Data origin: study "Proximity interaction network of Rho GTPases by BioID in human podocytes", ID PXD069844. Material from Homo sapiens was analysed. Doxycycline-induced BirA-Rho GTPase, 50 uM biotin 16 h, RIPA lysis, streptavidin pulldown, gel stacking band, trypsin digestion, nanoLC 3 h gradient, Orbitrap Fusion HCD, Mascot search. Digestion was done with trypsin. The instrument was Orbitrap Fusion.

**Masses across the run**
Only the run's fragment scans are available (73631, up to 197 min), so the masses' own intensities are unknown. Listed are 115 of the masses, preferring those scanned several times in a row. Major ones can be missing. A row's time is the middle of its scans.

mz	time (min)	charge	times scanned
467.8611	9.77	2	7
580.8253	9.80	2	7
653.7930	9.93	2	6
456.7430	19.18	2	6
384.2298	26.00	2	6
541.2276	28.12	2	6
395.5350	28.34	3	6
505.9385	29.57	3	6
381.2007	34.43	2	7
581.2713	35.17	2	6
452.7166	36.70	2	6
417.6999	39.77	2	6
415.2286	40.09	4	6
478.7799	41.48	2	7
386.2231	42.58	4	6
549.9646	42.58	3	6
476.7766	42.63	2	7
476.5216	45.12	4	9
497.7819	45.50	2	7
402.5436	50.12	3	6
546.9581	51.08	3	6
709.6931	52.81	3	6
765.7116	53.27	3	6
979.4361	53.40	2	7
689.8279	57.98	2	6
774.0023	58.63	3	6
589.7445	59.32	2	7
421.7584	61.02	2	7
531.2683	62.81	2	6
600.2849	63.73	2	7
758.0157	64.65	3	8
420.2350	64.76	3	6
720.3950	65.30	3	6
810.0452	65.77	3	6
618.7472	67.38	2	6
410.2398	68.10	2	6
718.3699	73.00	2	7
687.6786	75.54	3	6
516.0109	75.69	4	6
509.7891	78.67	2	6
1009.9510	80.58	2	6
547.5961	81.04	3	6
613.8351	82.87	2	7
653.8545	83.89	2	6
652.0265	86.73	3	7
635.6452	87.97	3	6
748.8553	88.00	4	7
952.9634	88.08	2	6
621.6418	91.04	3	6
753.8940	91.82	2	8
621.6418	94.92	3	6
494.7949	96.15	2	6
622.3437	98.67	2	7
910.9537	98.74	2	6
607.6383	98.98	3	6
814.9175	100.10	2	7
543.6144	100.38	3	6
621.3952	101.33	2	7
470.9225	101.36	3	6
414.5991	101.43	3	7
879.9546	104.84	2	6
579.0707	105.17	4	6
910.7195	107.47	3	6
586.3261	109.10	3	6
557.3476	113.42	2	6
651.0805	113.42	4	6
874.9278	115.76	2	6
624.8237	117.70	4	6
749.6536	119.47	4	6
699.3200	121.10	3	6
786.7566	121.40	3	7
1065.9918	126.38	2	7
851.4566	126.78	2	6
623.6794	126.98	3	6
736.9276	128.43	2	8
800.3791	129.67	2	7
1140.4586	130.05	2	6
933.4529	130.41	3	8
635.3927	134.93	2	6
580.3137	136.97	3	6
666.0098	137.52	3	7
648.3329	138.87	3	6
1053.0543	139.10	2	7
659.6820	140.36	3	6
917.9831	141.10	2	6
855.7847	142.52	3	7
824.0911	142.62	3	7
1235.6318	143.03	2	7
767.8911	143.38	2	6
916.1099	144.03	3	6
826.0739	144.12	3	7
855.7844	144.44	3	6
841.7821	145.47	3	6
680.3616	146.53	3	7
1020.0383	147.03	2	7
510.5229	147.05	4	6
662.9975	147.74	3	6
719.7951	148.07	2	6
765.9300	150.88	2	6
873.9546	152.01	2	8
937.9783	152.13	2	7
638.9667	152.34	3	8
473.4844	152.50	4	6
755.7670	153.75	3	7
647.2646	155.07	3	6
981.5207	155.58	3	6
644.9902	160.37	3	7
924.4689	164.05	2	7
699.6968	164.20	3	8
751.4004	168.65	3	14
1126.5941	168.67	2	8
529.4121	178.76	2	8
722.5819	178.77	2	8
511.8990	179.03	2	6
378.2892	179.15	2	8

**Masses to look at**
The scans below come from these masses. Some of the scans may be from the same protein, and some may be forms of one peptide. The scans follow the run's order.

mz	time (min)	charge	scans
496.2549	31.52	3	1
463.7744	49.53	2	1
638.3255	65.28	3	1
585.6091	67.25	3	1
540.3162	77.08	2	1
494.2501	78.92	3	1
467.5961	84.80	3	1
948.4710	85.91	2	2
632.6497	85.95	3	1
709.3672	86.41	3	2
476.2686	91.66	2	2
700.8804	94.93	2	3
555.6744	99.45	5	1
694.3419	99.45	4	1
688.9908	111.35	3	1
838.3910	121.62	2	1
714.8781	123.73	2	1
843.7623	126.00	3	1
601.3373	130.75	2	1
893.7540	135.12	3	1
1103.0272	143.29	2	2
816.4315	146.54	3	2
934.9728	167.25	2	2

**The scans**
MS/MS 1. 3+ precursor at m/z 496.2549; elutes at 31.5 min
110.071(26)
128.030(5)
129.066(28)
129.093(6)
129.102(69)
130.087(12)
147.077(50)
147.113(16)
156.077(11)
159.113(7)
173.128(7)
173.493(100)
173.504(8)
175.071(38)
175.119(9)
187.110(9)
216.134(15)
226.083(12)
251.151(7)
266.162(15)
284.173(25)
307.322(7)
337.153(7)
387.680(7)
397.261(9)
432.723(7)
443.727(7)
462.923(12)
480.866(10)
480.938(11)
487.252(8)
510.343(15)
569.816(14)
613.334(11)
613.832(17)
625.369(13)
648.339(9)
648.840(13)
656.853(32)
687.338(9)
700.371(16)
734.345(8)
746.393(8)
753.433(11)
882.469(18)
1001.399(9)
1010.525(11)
Top hit: SSSSKQEQDLLHK (confident)
Source protein: Myb-binding protein 1A (MYBBP1A, Q9BQG0)
Annotation: {"110.071": "imm H", "129.102": "y1-H2O", "130.087": "y1-NH3", "147.077": "a2", "147.113": "y1", "175.071": "b2", "216.134": "SK internal", "251.151": "LH internal", "266.162": "y2-H2O", "284.173": "y2", "397.261": "y3", "510.343": "y4", "569.816": "y9^2", "613.334": "y10^2", "625.369": "y5", "648.339": "y11-NH3^2", "648.840": "y11-NH3^2 isotope", "656.853": "y11^2", "700.371": "y12^2", "734.345": "b7", "753.433": "y6", "882.469": "y7", "1010.525": "y8"}

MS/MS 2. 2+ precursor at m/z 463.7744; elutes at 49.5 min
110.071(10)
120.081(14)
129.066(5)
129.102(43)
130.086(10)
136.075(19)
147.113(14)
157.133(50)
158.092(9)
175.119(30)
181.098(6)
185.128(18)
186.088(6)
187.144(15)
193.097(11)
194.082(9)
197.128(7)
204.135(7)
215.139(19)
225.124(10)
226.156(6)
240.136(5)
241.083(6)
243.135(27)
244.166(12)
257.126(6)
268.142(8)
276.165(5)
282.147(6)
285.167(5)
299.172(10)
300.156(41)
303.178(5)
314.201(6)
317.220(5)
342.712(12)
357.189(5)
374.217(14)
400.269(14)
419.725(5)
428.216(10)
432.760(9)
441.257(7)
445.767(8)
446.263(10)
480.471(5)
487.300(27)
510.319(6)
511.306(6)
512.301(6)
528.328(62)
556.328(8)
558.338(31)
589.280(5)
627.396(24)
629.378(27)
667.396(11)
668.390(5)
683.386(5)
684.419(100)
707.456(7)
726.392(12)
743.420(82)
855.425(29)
Top hit: (fo)-TLGVQRPK (likely) / T(fo)LGVQRPK (unlikely)
The peaks do not settle the modification site.
Source protein: Myb-binding protein 1A (MYBBP1A, Q9BQG0)
Annotation (top candidate): {"129.102": "y1-H2O", "130.086": "y1-NH3", "147.113": "y1", "215.139": "a2", "225.124": "b2-H2O", "226.156": "y2-H2O", "243.135": "b2", "244.166": "y2", "282.147": "b3-H2O", "300.156": "b3", "314.201": "y5^2", "342.712": "y6^2", "400.269": "y3", "441.257": "GVQR internal", "510.319": "y4-H2O", "511.306": "y4-NH3", "528.328": "y4", "627.396": "y5", "667.396": "y6-NH3", "683.386": "b6", "684.419": "y6"}

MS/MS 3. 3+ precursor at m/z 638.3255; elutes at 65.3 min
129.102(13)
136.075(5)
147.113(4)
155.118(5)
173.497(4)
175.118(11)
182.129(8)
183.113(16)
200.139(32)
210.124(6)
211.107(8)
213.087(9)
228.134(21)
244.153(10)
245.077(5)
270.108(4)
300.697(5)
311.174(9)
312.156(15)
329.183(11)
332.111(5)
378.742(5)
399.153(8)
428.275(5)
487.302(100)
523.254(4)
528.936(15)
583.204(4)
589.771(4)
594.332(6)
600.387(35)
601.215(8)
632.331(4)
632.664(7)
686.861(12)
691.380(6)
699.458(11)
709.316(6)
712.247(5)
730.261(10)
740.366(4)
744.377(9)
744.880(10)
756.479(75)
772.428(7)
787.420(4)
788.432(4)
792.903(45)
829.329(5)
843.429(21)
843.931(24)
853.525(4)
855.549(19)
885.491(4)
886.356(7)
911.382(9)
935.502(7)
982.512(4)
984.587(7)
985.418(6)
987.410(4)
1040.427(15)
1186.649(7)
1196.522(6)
Top hit: QVTPDGESDEVGVIPSKR (confident)
Source protein: Disks large homolog 1 (DLG1, Q12959)
Annotation: {"175.118": "y1", "200.139": "a2", "210.124": "b2-H2O", "211.107": "b2-NH3", "213.087": "PD internal", "228.134": "b2", "244.153": "y4^2", "245.077": "DE internal", "270.108": "PDG internal", "300.697": "y5^2", "311.174": "b3-H2O", "312.156": "b3-NH3", "329.183": "b3", "332.111": "ESD internal", "378.742": "y7^2", "399.153": "PDGE internal", "428.275": "y8^2", "487.302": "y4", "523.254": "b5-H2O", "528.936": "y15^3", "600.387": "y5", "601.215": "PDGESD internal", "632.331": "parent-H2O^3", "632.664": "parent-H2O^3 isotope", "686.861": "y13^2", "699.458": "y6", "709.316": "b7-H2O", "744.377": "y14^2", "744.880": "y14^2 isotope", "756.479": "y7", "792.903": "y15^2", "843.429": "y16^2", "843.931": "y16^2 isotope", "855.549": "y8", "911.382": "b9-H2O", "984.587": "y9", "1040.427": "b10-H2O", "1186.649": "y11", "1196.522": "b12-H2O"}

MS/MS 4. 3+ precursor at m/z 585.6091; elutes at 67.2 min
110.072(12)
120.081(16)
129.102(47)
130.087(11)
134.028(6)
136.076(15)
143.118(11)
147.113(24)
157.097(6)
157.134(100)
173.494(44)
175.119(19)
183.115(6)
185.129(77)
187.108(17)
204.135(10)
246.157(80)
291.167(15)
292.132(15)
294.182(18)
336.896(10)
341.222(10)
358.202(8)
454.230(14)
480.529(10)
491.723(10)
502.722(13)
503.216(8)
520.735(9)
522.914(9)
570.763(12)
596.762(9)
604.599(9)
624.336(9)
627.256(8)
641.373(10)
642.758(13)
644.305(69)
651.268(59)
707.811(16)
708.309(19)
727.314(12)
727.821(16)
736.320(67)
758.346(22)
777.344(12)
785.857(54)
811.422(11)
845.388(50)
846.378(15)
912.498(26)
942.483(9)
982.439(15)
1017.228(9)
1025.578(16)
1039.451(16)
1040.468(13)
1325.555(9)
Top hit: ALVGIC(cm)TGHSNPGEDAR (confident)
Source protein: Raftlin (RFTN1, Q14699)
Annotation: {"110.072": "imm H", "129.102": "VG-CO internal", "157.097": "VG internal", "157.134": "a2", "175.119": "y1", "185.129": "b2", "246.157": "y2", "341.222": "b4", "491.723": "y9^2", "570.763": "y11^2", "642.758": "y12-NH3^2", "644.305": "y6", "651.268": "y12^2", "707.811": "y13^2", "708.309": "y13^2 isotope", "727.314": "y14-H2O^2", "727.821": "y14-H2O^2 isotope", "736.320": "y14^2", "758.346": "y7", "777.344": "y15-NH3^2", "785.857": "y15^2", "845.388": "y8", "982.439": "y9", "1039.451": "y10"}

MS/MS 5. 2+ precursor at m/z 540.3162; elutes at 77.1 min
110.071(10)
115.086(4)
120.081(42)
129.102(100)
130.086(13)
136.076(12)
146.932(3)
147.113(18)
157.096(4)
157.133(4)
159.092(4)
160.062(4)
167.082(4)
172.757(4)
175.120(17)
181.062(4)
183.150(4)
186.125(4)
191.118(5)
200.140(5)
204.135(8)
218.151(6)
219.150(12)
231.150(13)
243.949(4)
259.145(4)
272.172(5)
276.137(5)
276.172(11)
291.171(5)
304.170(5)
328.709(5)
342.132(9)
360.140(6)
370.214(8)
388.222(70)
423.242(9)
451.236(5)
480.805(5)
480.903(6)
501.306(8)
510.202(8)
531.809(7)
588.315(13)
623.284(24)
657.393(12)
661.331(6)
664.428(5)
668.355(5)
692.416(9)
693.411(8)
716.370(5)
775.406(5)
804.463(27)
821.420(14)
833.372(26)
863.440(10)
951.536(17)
Top hit: KFFGVIPSGK (confident)
Source protein: Replication factor C subunit 1 (RFC1, P35251)
Annotation: {"120.081": "imm F", "129.102": "y1-H2O", "130.086": "y1-NH3", "147.113": "y1", "186.125": "y2-H2O", "204.135": "y2", "259.145": "b2-NH3", "276.172": "b2", "291.171": "y3", "370.214": "y4-H2O", "388.222": "y4", "423.242": "b3", "451.236": "FFGV internal", "501.306": "y5", "531.809": "parent-NH3^2", "657.393": "y7", "692.416": "b6", "804.463": "y8", "951.536": "y9"}

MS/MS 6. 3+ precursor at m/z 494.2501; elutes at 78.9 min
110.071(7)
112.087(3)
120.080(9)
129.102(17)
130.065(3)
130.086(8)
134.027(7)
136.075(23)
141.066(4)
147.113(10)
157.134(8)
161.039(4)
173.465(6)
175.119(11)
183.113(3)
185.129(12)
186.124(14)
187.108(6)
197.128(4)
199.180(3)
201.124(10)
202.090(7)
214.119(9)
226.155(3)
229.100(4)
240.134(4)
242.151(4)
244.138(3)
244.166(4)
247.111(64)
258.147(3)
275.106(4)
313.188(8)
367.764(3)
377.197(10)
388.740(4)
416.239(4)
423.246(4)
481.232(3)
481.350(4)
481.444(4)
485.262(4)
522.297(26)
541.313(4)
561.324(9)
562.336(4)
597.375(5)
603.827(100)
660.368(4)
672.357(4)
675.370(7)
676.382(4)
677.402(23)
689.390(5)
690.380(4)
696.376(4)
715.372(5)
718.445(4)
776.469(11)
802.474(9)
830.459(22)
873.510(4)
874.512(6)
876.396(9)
Top hit: C(cm)IYGRPGGPVFTR (confident)
Source protein: Dedicator of cytokinesis protein 9 (DOCK9, Q9BZ29)
Annotation: {"112.087": "imm R-NH3", "120.080": "imm F", "134.027": "a1", "136.075": "imm Y", "175.119": "y1", "197.128": "PV internal", "247.111": "a2", "275.106": "b2", "377.197": "YGR internal", "485.262": "y9-NH3^2", "522.297": "y4", "603.827": "y11^2", "660.368": "y12^2", "676.382": "y6", "830.459": "y8"}
Another precursor seems to contribute: LALQALTEK (2+, m/z 493.80): y1 147.113, b2 185.129, y5 561.324, y6 689.390, y7 802.474, y8 873.510

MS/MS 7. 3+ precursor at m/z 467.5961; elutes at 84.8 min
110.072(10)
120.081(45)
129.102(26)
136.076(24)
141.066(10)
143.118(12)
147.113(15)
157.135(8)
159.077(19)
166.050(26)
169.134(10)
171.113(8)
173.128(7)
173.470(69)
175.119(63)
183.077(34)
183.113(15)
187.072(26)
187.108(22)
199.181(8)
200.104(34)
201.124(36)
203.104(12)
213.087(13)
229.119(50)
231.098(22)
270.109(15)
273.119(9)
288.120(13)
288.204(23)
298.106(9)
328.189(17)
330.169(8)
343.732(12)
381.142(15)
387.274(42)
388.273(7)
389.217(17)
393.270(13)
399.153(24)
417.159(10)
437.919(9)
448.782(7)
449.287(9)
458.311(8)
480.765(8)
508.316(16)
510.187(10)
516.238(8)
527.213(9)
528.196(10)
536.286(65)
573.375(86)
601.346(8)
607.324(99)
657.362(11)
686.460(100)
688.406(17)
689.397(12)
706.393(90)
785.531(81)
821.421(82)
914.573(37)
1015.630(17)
Top hit: AQGETEVLK(cm)VIR (likely)
Source protein: Ribosome biogenesis protein NSA2 homolog (NSA2, O95478), if the peptide is right
Annotation: {"175.119": "y1", "183.077": "b2-NH3", "200.104": "b2", "270.109": "GET-H2O internal", "288.120": "GET internal", "288.204": "y2", "330.169": "TEV internal", "343.732": "y5^2", "387.274": "y3", "393.270": "y6^2", "448.782": "y7-H2O^2", "508.316": "y8^2", "573.375": "y4", "601.346": "y10^2", "686.460": "y5", "785.531": "y6", "914.573": "y7", "1015.630": "y8"}

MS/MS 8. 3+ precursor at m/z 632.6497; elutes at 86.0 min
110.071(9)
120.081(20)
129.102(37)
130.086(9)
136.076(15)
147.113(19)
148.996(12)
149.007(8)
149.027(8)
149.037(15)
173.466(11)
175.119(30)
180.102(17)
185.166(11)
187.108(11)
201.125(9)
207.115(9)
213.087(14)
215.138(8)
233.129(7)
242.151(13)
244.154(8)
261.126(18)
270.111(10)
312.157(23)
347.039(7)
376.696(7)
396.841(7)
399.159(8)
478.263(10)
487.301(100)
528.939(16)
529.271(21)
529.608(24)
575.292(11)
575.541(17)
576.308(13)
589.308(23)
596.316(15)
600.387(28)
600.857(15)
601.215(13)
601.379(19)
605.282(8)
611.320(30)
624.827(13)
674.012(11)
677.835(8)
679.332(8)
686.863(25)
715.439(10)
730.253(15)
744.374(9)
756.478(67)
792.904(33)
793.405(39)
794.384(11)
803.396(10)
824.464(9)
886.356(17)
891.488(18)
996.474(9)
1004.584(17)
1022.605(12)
Compared with scan 3, the neutral mass is about 17.03 Da lighter. Recurring here: that scan's y4, y4^2, y5, y7, y13^2, y14^2, y15^2 and y15^3. Shifted by that mass: that scan's b3 to 312.157.
Top hit: (pyro)-QVTPDGESDEVGVIPSKR (probable)
Source protein: Disks large homolog 1 (DLG1, Q12959)
Annotation: {"175.119": "y1", "244.154": "y4^2", "270.111": "PDG internal", "312.157": "b3", "487.301": "y4", "528.939": "y15^3", "529.271": "y15^3 isotope", "529.608": "y15^3 2nd isotope", "600.387": "y5", "601.215": "PDGESD internal", "686.863": "y13^2", "744.374": "y14^2", "756.478": "y7", "792.904": "y15^2", "793.405": "y15^2 isotope"}

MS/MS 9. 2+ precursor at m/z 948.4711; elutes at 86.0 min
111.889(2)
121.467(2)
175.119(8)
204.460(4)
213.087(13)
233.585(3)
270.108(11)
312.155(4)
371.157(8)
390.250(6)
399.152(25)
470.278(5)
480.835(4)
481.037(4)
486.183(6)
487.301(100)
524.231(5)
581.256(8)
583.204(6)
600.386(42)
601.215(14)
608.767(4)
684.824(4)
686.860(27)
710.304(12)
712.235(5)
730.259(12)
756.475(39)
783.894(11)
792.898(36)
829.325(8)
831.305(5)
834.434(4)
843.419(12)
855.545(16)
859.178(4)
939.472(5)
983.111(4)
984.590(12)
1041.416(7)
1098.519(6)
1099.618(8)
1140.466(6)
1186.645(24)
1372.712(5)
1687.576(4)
The same neutral mass as scan 8, at another charge and at about the same time. Shared peaks include that scan's b3, y1, y4, y5, y7, y13^2 and y15^2.
Top hit: (pyro)-QVTPDGESDEVGVIPSKR (confident)
Source protein: Disks large homolog 1 (DLG1, Q12959)
Annotation: {"175.119": "y1", "213.087": "PD internal", "270.108": "PDG internal", "312.155": "b3", "371.157": "TPDG internal", "390.250": "y3", "399.152": "PDGE internal", "470.278": "y4-NH3", "486.183": "PDGES internal", "487.301": "y4", "524.231": "b5", "581.256": "b6", "600.386": "y5", "601.215": "PDGESD internal", "686.860": "y13^2", "710.304": "b7", "756.475": "y7", "783.894": "y15-H2O^2", "792.898": "y15^2", "843.419": "y16^2", "855.545": "y8", "939.472": "parent-H2O^2", "984.590": "y9", "1041.416": "b10", "1099.618": "y10", "1140.466": "b11", "1186.645": "y11", "1372.712": "y13"}

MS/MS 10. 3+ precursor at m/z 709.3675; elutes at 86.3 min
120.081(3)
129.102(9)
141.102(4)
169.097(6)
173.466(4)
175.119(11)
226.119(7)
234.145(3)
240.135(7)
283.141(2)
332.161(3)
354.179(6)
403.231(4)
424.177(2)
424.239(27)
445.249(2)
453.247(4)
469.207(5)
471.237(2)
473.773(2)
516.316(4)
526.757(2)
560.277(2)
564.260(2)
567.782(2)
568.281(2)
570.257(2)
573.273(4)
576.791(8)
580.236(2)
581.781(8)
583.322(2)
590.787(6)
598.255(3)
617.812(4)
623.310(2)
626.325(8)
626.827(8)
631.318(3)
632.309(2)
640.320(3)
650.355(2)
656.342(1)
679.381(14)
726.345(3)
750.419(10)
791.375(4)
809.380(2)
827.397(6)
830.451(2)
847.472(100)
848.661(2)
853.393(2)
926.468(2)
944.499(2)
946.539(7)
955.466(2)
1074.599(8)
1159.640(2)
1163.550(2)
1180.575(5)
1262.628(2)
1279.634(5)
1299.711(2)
Top hit: (pyro)-QKNDEKTPQGAVPAYLLDR (confident)
Source protein: Ribosome biogenesis protein NSA2 homolog (NSA2, O95478)
Annotation: {"141.102": "PA-CO internal", "169.097": "PA internal", "175.119": "y1", "226.119": "PQ internal", "240.135": "b2", "283.141": "PQG internal", "332.161": "PAY internal", "354.179": "b3", "403.231": "y3", "424.239": "y7^2", "445.249": "PAYL internal", "453.247": "PQGAV internal", "469.207": "b4", "473.773": "y8^2", "516.316": "y4", "526.757": "b9^2", "570.257": "a5", "580.236": "b5-H2O", "581.781": "b11-H2O^2", "590.787": "b11^2", "598.255": "b5", "631.318": "b12-H2O^2", "640.320": "b12^2", "650.355": "y12^2", "679.381": "y5", "726.345": "b6", "750.419": "y6", "809.380": "b7-H2O", "827.397": "b7", "830.451": "y7-NH3", "847.472": "y7", "946.539": "y8", "1074.599": "y10", "1180.575": "b11", "1279.634": "b12", "1299.711": "y12"}

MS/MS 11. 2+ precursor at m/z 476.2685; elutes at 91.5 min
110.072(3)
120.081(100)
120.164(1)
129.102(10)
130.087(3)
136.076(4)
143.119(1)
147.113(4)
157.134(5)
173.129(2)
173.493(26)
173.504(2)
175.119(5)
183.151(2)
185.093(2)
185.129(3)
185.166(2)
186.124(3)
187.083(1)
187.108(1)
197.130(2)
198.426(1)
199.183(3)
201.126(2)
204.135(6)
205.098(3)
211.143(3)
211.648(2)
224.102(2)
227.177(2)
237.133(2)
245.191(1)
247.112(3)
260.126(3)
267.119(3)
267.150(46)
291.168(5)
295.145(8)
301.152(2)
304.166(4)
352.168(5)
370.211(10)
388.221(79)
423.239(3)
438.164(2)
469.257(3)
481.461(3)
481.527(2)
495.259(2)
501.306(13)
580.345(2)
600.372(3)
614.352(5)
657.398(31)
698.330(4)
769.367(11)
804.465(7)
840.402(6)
Against scan 5, the neutral mass is about 128.10 Da lighter. Recurring here: scan 5's y1, y2, y3, y4, y5, y7 and y8. Moved by the same mass: that scan's b3 to 295.145 (b2 here).
Top hit: FFGVIPSGK (confident)
Source protein: Replication factor C subunit 1 (RFC1, P35251)
Annotation: {"120.081": "imm F", "129.102": "y1-H2O", "130.087": "y1-NH3", "147.113": "y1", "183.151": "IP-CO internal", "185.093": "PS internal", "186.124": "y2-H2O", "187.108": "y2-NH3", "204.135": "y2", "205.098": "FG internal", "211.143": "IP internal", "267.150": "a2", "291.168": "y3", "295.145": "b2", "304.166": "FGV internal", "352.168": "b3", "370.211": "y4-H2O", "388.221": "y4", "501.306": "y5", "600.372": "y6", "657.398": "y7", "804.465": "y8"}

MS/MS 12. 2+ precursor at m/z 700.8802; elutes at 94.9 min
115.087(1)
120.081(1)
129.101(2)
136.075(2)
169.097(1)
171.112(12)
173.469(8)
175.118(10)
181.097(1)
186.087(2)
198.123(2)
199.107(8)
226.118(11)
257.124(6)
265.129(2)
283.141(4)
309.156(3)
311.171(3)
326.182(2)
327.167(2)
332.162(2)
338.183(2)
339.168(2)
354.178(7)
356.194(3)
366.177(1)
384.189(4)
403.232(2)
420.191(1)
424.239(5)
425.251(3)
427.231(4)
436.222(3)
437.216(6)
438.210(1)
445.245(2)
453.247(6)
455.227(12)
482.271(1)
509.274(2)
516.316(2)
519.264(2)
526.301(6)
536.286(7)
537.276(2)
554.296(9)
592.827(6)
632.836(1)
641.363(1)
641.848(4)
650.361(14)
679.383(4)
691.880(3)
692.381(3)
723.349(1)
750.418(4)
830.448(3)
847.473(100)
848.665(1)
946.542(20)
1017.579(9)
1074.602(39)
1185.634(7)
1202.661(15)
Relative to scan 10, this peptide measures about 725.33 Da lighter. The peaks in common include that scan's y4, y5, y6, y7, y7^2, y8, y10 and y12^2. Shifted by that mass: scan 10's b12 to 554.296 (b6 here).
Top hit: TPQGAVPAYLLDR (confident)
Source protein: Ribosome biogenesis protein NSA2 homolog (NSA2, O95478)
Annotation: {"136.075": "imm Y", "169.097": "PA internal", "171.112": "a2", "175.118": "y1", "181.097": "b2-H2O", "186.087": "QG internal", "198.123": "PQ-CO internal", "199.107": "b2", "226.118": "PQ internal", "257.124": "QGA internal", "283.141": "PQG internal", "309.156": "b3-H2O", "327.167": "b3", "332.162": "PAY internal", "354.178": "PQGA internal", "356.194": "a4", "366.177": "b4-H2O", "384.189": "b4", "403.232": "y3", "424.239": "y7^2", "427.231": "a5", "437.216": "b5-H2O", "445.245": "PAYL internal", "453.247": "PQGAV internal", "455.227": "b5", "516.316": "y4", "526.301": "a6", "536.286": "b6-H2O", "554.296": "b6", "592.827": "y11-H2O^2", "641.848": "y12-NH3^2", "650.361": "y12^2", "679.383": "y5", "691.880": "parent-H2O^2", "692.381": "parent-H2O^2 isotope", "750.418": "y6", "830.448": "y7-NH3", "847.473": "y7", "946.542": "y8", "1017.579": "y9", "1074.602": "y10", "1185.634": "y11-NH3", "1202.661": "y11"}

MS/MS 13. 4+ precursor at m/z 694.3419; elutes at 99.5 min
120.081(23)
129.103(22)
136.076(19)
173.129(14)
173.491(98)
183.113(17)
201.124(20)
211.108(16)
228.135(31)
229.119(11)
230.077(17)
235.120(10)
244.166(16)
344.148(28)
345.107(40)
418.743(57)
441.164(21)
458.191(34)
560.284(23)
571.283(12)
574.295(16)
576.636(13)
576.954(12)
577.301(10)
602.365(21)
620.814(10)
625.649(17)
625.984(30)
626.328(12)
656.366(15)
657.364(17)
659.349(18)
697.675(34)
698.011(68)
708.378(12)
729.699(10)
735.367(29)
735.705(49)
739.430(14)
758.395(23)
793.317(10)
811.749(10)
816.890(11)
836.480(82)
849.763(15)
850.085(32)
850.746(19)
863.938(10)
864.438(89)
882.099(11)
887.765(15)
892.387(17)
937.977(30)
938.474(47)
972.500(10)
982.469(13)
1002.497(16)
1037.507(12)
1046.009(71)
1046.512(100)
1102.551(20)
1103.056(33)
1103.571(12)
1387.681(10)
Top hit: INDDLISEFPDKFGSC(cm)VPHTTRPK (confident)
Source protein: Disks large homolog 1 (DLG1, Q12959) (or a close relative)
Annotation: {"120.081": "imm F", "129.103": "y1-H2O", "173.129": "IS-CO internal", "183.113": "IS-H2O internal", "201.124": "IS internal", "211.108": "b2-NH3", "228.135": "b2", "229.119": "DL internal", "230.077": "ND internal", "235.120": "PH internal", "244.166": "y2", "344.148": "DDL internal", "345.107": "NDD internal", "418.743": "y7^2", "441.164": "b4-NH3", "458.191": "b4", "571.283": "b5", "602.365": "y5", "620.814": "y11^2", "625.649": "y16^3", "625.984": "y16^3 isotope", "697.675": "y18^3", "698.011": "y18^3 isotope", "735.367": "y19^3", "735.705": "y19^3 isotope", "739.430": "y6", "758.395": "y13^2", "836.480": "y7", "864.438": "y15^2", "887.765": "y23^3", "937.977": "y16^2", "938.474": "y16^2 isotope", "1002.497": "y17^2", "1037.507": "y18-NH3^2", "1046.009": "y18^2", "1046.512": "y18^2 isotope", "1102.551": "y19^2", "1103.056": "y19^2 isotope", "1387.681": "b12"}

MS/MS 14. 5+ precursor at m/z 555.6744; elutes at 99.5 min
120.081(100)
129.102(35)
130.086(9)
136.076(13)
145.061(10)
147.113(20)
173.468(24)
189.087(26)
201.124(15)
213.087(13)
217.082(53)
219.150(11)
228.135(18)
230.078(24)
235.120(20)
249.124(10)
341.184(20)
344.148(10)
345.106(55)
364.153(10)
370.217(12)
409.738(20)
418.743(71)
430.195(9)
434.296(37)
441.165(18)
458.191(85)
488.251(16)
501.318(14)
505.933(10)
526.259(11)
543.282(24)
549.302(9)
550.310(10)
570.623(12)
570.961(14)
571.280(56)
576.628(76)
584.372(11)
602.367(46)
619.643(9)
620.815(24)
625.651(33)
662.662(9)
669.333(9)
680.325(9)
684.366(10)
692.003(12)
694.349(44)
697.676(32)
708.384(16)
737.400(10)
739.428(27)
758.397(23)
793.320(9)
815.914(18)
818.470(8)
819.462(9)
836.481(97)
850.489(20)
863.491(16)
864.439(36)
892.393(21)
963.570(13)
Same neutral mass as scan 13, at another charge and at about the same time. Shared peaks include scan 13's y6, y7, y7^2, y11^2, y13^2, y15^2, y16^3 and y18^3.
Top hit: INDDLISEFPDKFGSC(cm)VPHTTRPK (confident)
Source protein: Disks large homolog 1 (DLG1, Q12959) (or a close relative)
Annotation: {"120.081": "imm F", "129.102": "y1-H2O", "130.086": "y1-NH3", "145.061": "GS internal", "147.113": "y1", "189.087": "SE-CO internal", "201.124": "IS internal", "213.087": "PD internal", "217.082": "SE internal", "228.135": "b2", "230.078": "ND internal", "235.120": "PH internal", "341.184": "PDK internal", "344.148": "DDL internal", "345.106": "NDD internal", "364.153": "SEF internal", "370.217": "y6^2", "409.738": "y7-H2O^2", "418.743": "y7^2", "430.195": "a4", "441.165": "b4-NH3", "458.191": "b4", "488.251": "FPDK internal", "501.318": "y4", "505.933": "y13^3", "543.282": "a5", "571.280": "b5", "576.628": "y15^3", "602.367": "y5", "620.815": "y11^2", "625.651": "y16^3", "684.366": "b6", "694.349": "b12^2", "697.676": "y18^3", "739.428": "y6", "758.397": "y13^2", "815.914": "y14^2", "818.470": "y7-H2O", "819.462": "y7-NH3", "836.481": "y7", "864.439": "y15^2"}

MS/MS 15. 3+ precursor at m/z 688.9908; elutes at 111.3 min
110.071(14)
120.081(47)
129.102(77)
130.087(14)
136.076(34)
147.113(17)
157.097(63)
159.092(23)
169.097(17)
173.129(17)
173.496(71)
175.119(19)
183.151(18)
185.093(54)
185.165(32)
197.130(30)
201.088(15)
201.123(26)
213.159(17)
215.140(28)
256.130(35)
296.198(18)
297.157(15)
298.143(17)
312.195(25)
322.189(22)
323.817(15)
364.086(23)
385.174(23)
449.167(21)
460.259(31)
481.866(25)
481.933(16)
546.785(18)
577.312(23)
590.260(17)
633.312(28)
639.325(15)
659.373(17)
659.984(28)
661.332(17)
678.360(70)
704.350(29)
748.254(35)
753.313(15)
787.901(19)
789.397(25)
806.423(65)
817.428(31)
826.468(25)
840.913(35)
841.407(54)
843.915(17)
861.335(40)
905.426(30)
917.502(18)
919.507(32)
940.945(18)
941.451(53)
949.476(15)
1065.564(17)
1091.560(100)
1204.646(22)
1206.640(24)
Top hit: SPAESC(cm)DLLGDIQTC(cm)IRK (confident)
Source protein: Myb-binding protein 1A (MYBBP1A, Q9BQG0)
Annotation: {"129.102": "y1-H2O", "130.087": "y1-NH3", "147.113": "y1", "157.097": "a2", "169.097": "PA internal", "185.093": "b2", "201.088": "AE internal", "256.130": "b3", "298.143": "PAE internal", "364.086": "SC(cm)D internal", "385.174": "b4", "460.259": "y7^2", "577.312": "y4", "659.373": "y11^2", "659.984": "y17^3", "661.332": "y5-NH3", "678.360": "y5", "748.254": "b7", "789.397": "y6-NH3", "806.423": "y6", "840.913": "y14^2", "841.407": "y14^2 isotope", "861.335": "b8", "905.426": "y15^2", "919.507": "y7", "940.945": "y16^2", "1091.560": "y9", "1204.646": "y10"}

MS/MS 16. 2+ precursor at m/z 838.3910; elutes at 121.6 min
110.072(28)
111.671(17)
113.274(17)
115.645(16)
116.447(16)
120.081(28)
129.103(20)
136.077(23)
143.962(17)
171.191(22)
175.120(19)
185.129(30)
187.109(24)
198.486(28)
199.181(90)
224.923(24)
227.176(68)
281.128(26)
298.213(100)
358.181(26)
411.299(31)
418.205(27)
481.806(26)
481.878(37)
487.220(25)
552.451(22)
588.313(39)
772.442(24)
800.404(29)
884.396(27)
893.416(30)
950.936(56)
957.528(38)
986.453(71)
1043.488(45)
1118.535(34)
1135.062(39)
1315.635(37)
Top hit: (pyro)-QFVEAC(cm)GQALAVNER (confident)
Source protein: Dedicator of cytokinesis protein 9 (DOCK9, Q9BZ29)
Annotation: {"120.081": "imm F", "175.120": "y1", "358.181": "b3", "418.205": "y3", "487.220": "b4", "588.313": "y5", "772.442": "y7", "957.528": "y9", "1118.535": "y10"}

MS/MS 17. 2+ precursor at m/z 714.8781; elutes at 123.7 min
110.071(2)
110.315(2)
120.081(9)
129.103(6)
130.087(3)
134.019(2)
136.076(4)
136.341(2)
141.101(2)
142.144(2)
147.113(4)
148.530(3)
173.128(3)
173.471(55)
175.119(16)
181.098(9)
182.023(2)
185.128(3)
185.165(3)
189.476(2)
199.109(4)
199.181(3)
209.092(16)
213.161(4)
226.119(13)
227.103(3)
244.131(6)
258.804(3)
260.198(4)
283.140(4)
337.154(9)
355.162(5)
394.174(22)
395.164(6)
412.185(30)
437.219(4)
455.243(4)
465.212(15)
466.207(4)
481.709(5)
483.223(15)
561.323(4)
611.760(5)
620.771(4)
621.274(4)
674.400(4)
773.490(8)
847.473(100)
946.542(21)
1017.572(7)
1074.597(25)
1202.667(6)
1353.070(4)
Against scan 12, the neutral mass is about 28.00 Da heavier. Shared peaks include scan 12's y1, y7, y8, y9, y10 and y11. Moved by the same mass: scan 12's b2 to 227.103, b3 to 355.162, b4 to 412.185, b5 to 483.223.
Top hit: (fo)-TPQGAVPAYLLDR (probable)
Source protein: Ribosome biogenesis protein NSA2 homolog (NSA2, O95478)
Annotation: {"136.076": "imm Y", "175.119": "y1", "199.109": "a2", "209.092": "b2-H2O", "226.119": "PQ internal", "227.103": "b2", "283.140": "PQG internal", "337.154": "b3-H2O", "355.162": "b3", "394.174": "b4-H2O", "412.185": "b4", "465.212": "b5-H2O", "483.223": "b5", "847.473": "y7", "946.542": "y8", "1017.572": "y9", "1074.597": "y10", "1202.667": "y11"}

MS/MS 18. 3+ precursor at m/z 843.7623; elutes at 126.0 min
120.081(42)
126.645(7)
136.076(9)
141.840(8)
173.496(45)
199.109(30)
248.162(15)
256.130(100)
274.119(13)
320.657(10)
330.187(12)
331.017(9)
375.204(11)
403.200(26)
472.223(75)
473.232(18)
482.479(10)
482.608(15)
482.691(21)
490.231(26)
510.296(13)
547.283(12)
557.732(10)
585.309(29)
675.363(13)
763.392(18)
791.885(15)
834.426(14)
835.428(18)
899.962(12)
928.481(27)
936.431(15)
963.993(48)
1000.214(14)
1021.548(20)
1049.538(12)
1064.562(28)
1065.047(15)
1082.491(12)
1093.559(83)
Top hit: (fo)-GLGFSIAGGVGNQHIPGDNSIYVTK (possible)
Source protein: Disks large homolog 1 (DLG1, Q12959) (or a close relative), if the peptide is right
Annotation: {"120.081": "imm F", "136.076": "imm Y", "199.109": "b2", "248.162": "y2", "256.130": "b3", "375.204": "a4", "403.200": "b4", "472.223": "b5-H2O", "490.231": "b5", "510.296": "y4", "547.283": "y10^2", "585.309": "b6-H2O", "899.962": "y17^2", "928.481": "y18^2", "963.993": "y19^2", "1093.559": "y10"}

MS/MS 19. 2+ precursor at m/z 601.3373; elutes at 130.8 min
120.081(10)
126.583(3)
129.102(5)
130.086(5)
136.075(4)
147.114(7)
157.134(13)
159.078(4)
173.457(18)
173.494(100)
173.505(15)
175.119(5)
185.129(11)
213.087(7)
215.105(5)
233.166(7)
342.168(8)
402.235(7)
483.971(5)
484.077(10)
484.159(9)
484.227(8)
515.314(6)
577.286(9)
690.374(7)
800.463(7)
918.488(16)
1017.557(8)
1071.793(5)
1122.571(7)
Top hit: ALVDILSEVS(fo)K (possible) / ALVDILS(fo)EVSK (possible)
The peaks do not settle the modification site.
Source protein: Myb-binding protein 1A (MYBBP1A, Q9BQG0)
Annotation (top candidate): {"129.102": "y1-H2O", "130.086": "y1-NH3", "147.114": "y1", "157.134": "a2", "185.129": "b2", "402.235": "y7^2", "577.286": "y5", "690.374": "y6", "918.488": "y8", "1017.557": "y9"}

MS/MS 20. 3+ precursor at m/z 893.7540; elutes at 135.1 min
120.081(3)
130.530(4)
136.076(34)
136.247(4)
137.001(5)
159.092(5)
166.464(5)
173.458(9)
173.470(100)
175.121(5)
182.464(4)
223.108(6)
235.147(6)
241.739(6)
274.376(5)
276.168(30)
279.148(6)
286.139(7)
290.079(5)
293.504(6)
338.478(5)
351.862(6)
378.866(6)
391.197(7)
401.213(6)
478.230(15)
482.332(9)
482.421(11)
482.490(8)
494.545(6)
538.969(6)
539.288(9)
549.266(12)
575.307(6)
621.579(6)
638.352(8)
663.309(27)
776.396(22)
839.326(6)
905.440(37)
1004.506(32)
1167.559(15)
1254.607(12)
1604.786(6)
Top hit: TTTASLVC(cm)QELGYSYVELNASDTR (confident)
Source protein: Replication factor C subunit 1 (RFC1, P35251)
Annotation: {"136.076": "imm Y", "175.121": "y1", "276.168": "y2", "286.139": "b3-H2O", "391.197": "y3", "478.230": "y4", "549.266": "y5", "575.307": "b6", "663.309": "y6", "776.396": "y7", "905.440": "y8", "1004.506": "y9", "1254.607": "y11"}

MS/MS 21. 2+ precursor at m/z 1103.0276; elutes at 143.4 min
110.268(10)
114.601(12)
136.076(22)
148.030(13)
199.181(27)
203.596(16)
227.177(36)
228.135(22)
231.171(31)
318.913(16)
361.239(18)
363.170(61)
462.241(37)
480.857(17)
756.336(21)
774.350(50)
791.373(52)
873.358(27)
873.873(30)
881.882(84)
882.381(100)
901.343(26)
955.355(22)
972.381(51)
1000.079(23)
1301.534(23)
Top hit: YAQVTNNPENDGC(cm)INAVLLV (possible)
Source protein: Ribosome biogenesis protein NSA2 homolog (NSA2, O95478), if the peptide is right
Annotation: {"136.076": "imm Y", "231.171": "y2", "363.170": "b3", "462.241": "b4", "774.350": "b7-NH3", "791.373": "b7"}

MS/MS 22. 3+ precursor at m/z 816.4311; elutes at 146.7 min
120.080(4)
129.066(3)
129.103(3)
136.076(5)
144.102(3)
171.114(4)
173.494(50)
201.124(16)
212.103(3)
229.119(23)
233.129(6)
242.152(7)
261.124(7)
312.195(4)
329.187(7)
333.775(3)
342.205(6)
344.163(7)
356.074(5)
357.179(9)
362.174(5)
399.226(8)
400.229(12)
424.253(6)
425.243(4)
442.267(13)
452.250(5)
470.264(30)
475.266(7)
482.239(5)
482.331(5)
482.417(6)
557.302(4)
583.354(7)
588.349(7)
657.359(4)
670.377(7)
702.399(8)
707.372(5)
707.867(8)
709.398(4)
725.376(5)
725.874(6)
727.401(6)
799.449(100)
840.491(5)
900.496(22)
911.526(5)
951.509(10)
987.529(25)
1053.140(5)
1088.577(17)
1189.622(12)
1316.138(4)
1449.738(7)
Top hit: DLLGAISGIASPYTTSTPNINSVR (confident)
Source protein: Dedicator of cytokinesis protein 9 (DOCK9, Q9BZ29)
Annotation: {"129.066": "GA internal", "136.076": "imm Y", "171.114": "LG internal", "201.124": "a2", "212.103": "PN internal", "229.119": "b2", "233.129": "PY-CO internal", "242.152": "LGA internal", "261.124": "PY internal", "329.187": "GAIS internal", "342.205": "b3", "344.163": "PYT-H2O internal", "362.174": "PYT internal", "399.226": "b4", "400.229": "y7^2", "442.267": "a5", "452.250": "b5-H2O", "470.264": "b5", "475.266": "y4", "583.354": "b6", "588.349": "y5", "670.377": "b7", "702.399": "y6", "709.398": "b8-H2O", "725.376": "y13^2", "725.874": "y13^2 isotope", "727.401": "b8", "799.449": "y7", "840.491": "b9", "900.496": "y8", "911.526": "b10", "987.529": "y9", "1088.577": "y10", "1189.622": "y11", "1449.738": "y13"}

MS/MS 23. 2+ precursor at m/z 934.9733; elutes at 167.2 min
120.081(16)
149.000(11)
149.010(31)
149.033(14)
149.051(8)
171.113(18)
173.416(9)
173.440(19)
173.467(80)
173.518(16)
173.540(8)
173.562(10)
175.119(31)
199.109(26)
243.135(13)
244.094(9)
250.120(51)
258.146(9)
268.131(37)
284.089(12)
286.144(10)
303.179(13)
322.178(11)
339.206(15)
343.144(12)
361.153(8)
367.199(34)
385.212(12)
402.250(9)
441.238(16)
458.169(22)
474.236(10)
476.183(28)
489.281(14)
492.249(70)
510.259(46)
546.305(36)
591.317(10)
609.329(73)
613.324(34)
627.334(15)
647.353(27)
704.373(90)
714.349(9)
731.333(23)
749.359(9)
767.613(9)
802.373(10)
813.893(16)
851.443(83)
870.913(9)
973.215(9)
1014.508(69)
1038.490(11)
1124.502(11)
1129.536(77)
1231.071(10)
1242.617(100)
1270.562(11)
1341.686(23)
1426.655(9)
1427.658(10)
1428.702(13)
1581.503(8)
Top hit: (fo)-LTPTSVLDYFGTGSVQR (probable)
Source protein: Replication factor C subunit 1 (RFC1, P35251)
Annotation: {"120.081": "imm F", "171.113": "TP-CO internal", "175.119": "y1", "199.109": "TP internal", "243.135": "b2", "268.131": "PTS-H2O internal", "286.144": "PTS internal", "303.179": "y2", "322.178": "b3-H2O", "385.212": "PTSV internal", "402.250": "y3", "441.238": "b4", "489.281": "y4", "510.259": "b5-H2O", "546.305": "y5", "609.329": "b6-H2O", "613.324": "PTSVLD internal", "627.334": "b6", "647.353": "y6", "704.373": "y7", "851.443": "y8", "1014.508": "y9", "1129.536": "y10", "1242.617": "y11", "1341.686": "y12"}

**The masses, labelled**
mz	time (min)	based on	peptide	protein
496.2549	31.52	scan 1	SSSSKQEQDLLHK	MYBBP1A
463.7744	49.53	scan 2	(fo)-TLGVQRPK (site uncertain)	MYBBP1A
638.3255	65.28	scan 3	QVTPDGESDEVGVIPSKR	DLG1
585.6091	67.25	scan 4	ALVGIC(cm)TGHSNPGEDAR	RFTN1
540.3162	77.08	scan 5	KFFGVIPSGK	RFC1
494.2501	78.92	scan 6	C(cm)IYGRPGGPVFTR	DOCK9
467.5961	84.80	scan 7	AQGETEVLK(cm)VIR (uncertain)	NSA2, if the peptide is right
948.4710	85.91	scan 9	(pyro)-QVTPDGESDEVGVIPSKR	DLG1
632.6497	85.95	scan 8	(pyro)-QVTPDGESDEVGVIPSKR	DLG1
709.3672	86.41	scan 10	(pyro)-QKNDEKTPQGAVPAYLLDR	NSA2
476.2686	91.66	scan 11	FFGVIPSGK	RFC1
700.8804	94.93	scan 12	TPQGAVPAYLLDR	NSA2
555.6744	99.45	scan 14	INDDLISEFPDKFGSC(cm)VPHTTRPK	DLG1 (or a close relative)
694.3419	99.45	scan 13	INDDLISEFPDKFGSC(cm)VPHTTRPK	DLG1 (or a close relative)
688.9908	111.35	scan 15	SPAESC(cm)DLLGDIQTC(cm)IRK	MYBBP1A
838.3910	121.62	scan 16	(pyro)-QFVEAC(cm)GQALAVNER	DOCK9
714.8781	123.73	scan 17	(fo)-TPQGAVPAYLLDR	NSA2
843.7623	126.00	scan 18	(fo)-GLGFSIAGGVGNQHIPGDNSIYVTK (only a guess)	DLG1 (or a close relative), if the peptide is right
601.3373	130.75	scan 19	ALVDILSEVS(fo)K (site uncertain)	MYBBP1A
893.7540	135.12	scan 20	TTTASLVC(cm)QELGYSYVELNASDTR	RFC1
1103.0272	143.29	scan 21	YAQVTNNPENDGC(cm)INAVLLV (uncertain)	NSA2, if the peptide is right
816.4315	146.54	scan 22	DLLGAISGIASPYTTSTPNINSVR	DOCK9
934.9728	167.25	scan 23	(fo)-LTPTSVLDYFGTGSVQR	RFC1

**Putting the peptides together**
- Scans 1, 2, 15 and 19: 4 peptides of Myb-binding protein 1A (MYBBP1A, Q9BQG0). These scans cover residues 180-190, 609-626, 862-874 and 1141-1148 of its 1328 residues.
- Scans 3, 8, 9, 13 and 14: 2 peptides of Disks large homolog 1 (DLG1, Q12959). These scans cover residues 628-645 and 727-750 of its 904 residues. 1 of the peptides could also come from a close relative. Scan 18 may belong here too.
- Scans 5, 11, 20 and 23: 4 peptides of Replication factor C subunit 1 (RFC1, P35251). These scans cover residues 5-14, 160-176 and 658-681 of its 1148 residues.
- Scans 6, 16 and 22: 3 peptides of Dedicator of cytokinesis protein 9 (DOCK9, Q9BZ29). These scans cover residues 683-695, 1225-1248 and 2022-2036 of its 2069 residues.
- Scans 10, 12 and 17: 2 peptides of Ribosome biogenesis protein NSA2 homolog (NSA2, O95478). These scans cover residues 75-93 of its 260 residues. Scans 7 and 21 may belong here too.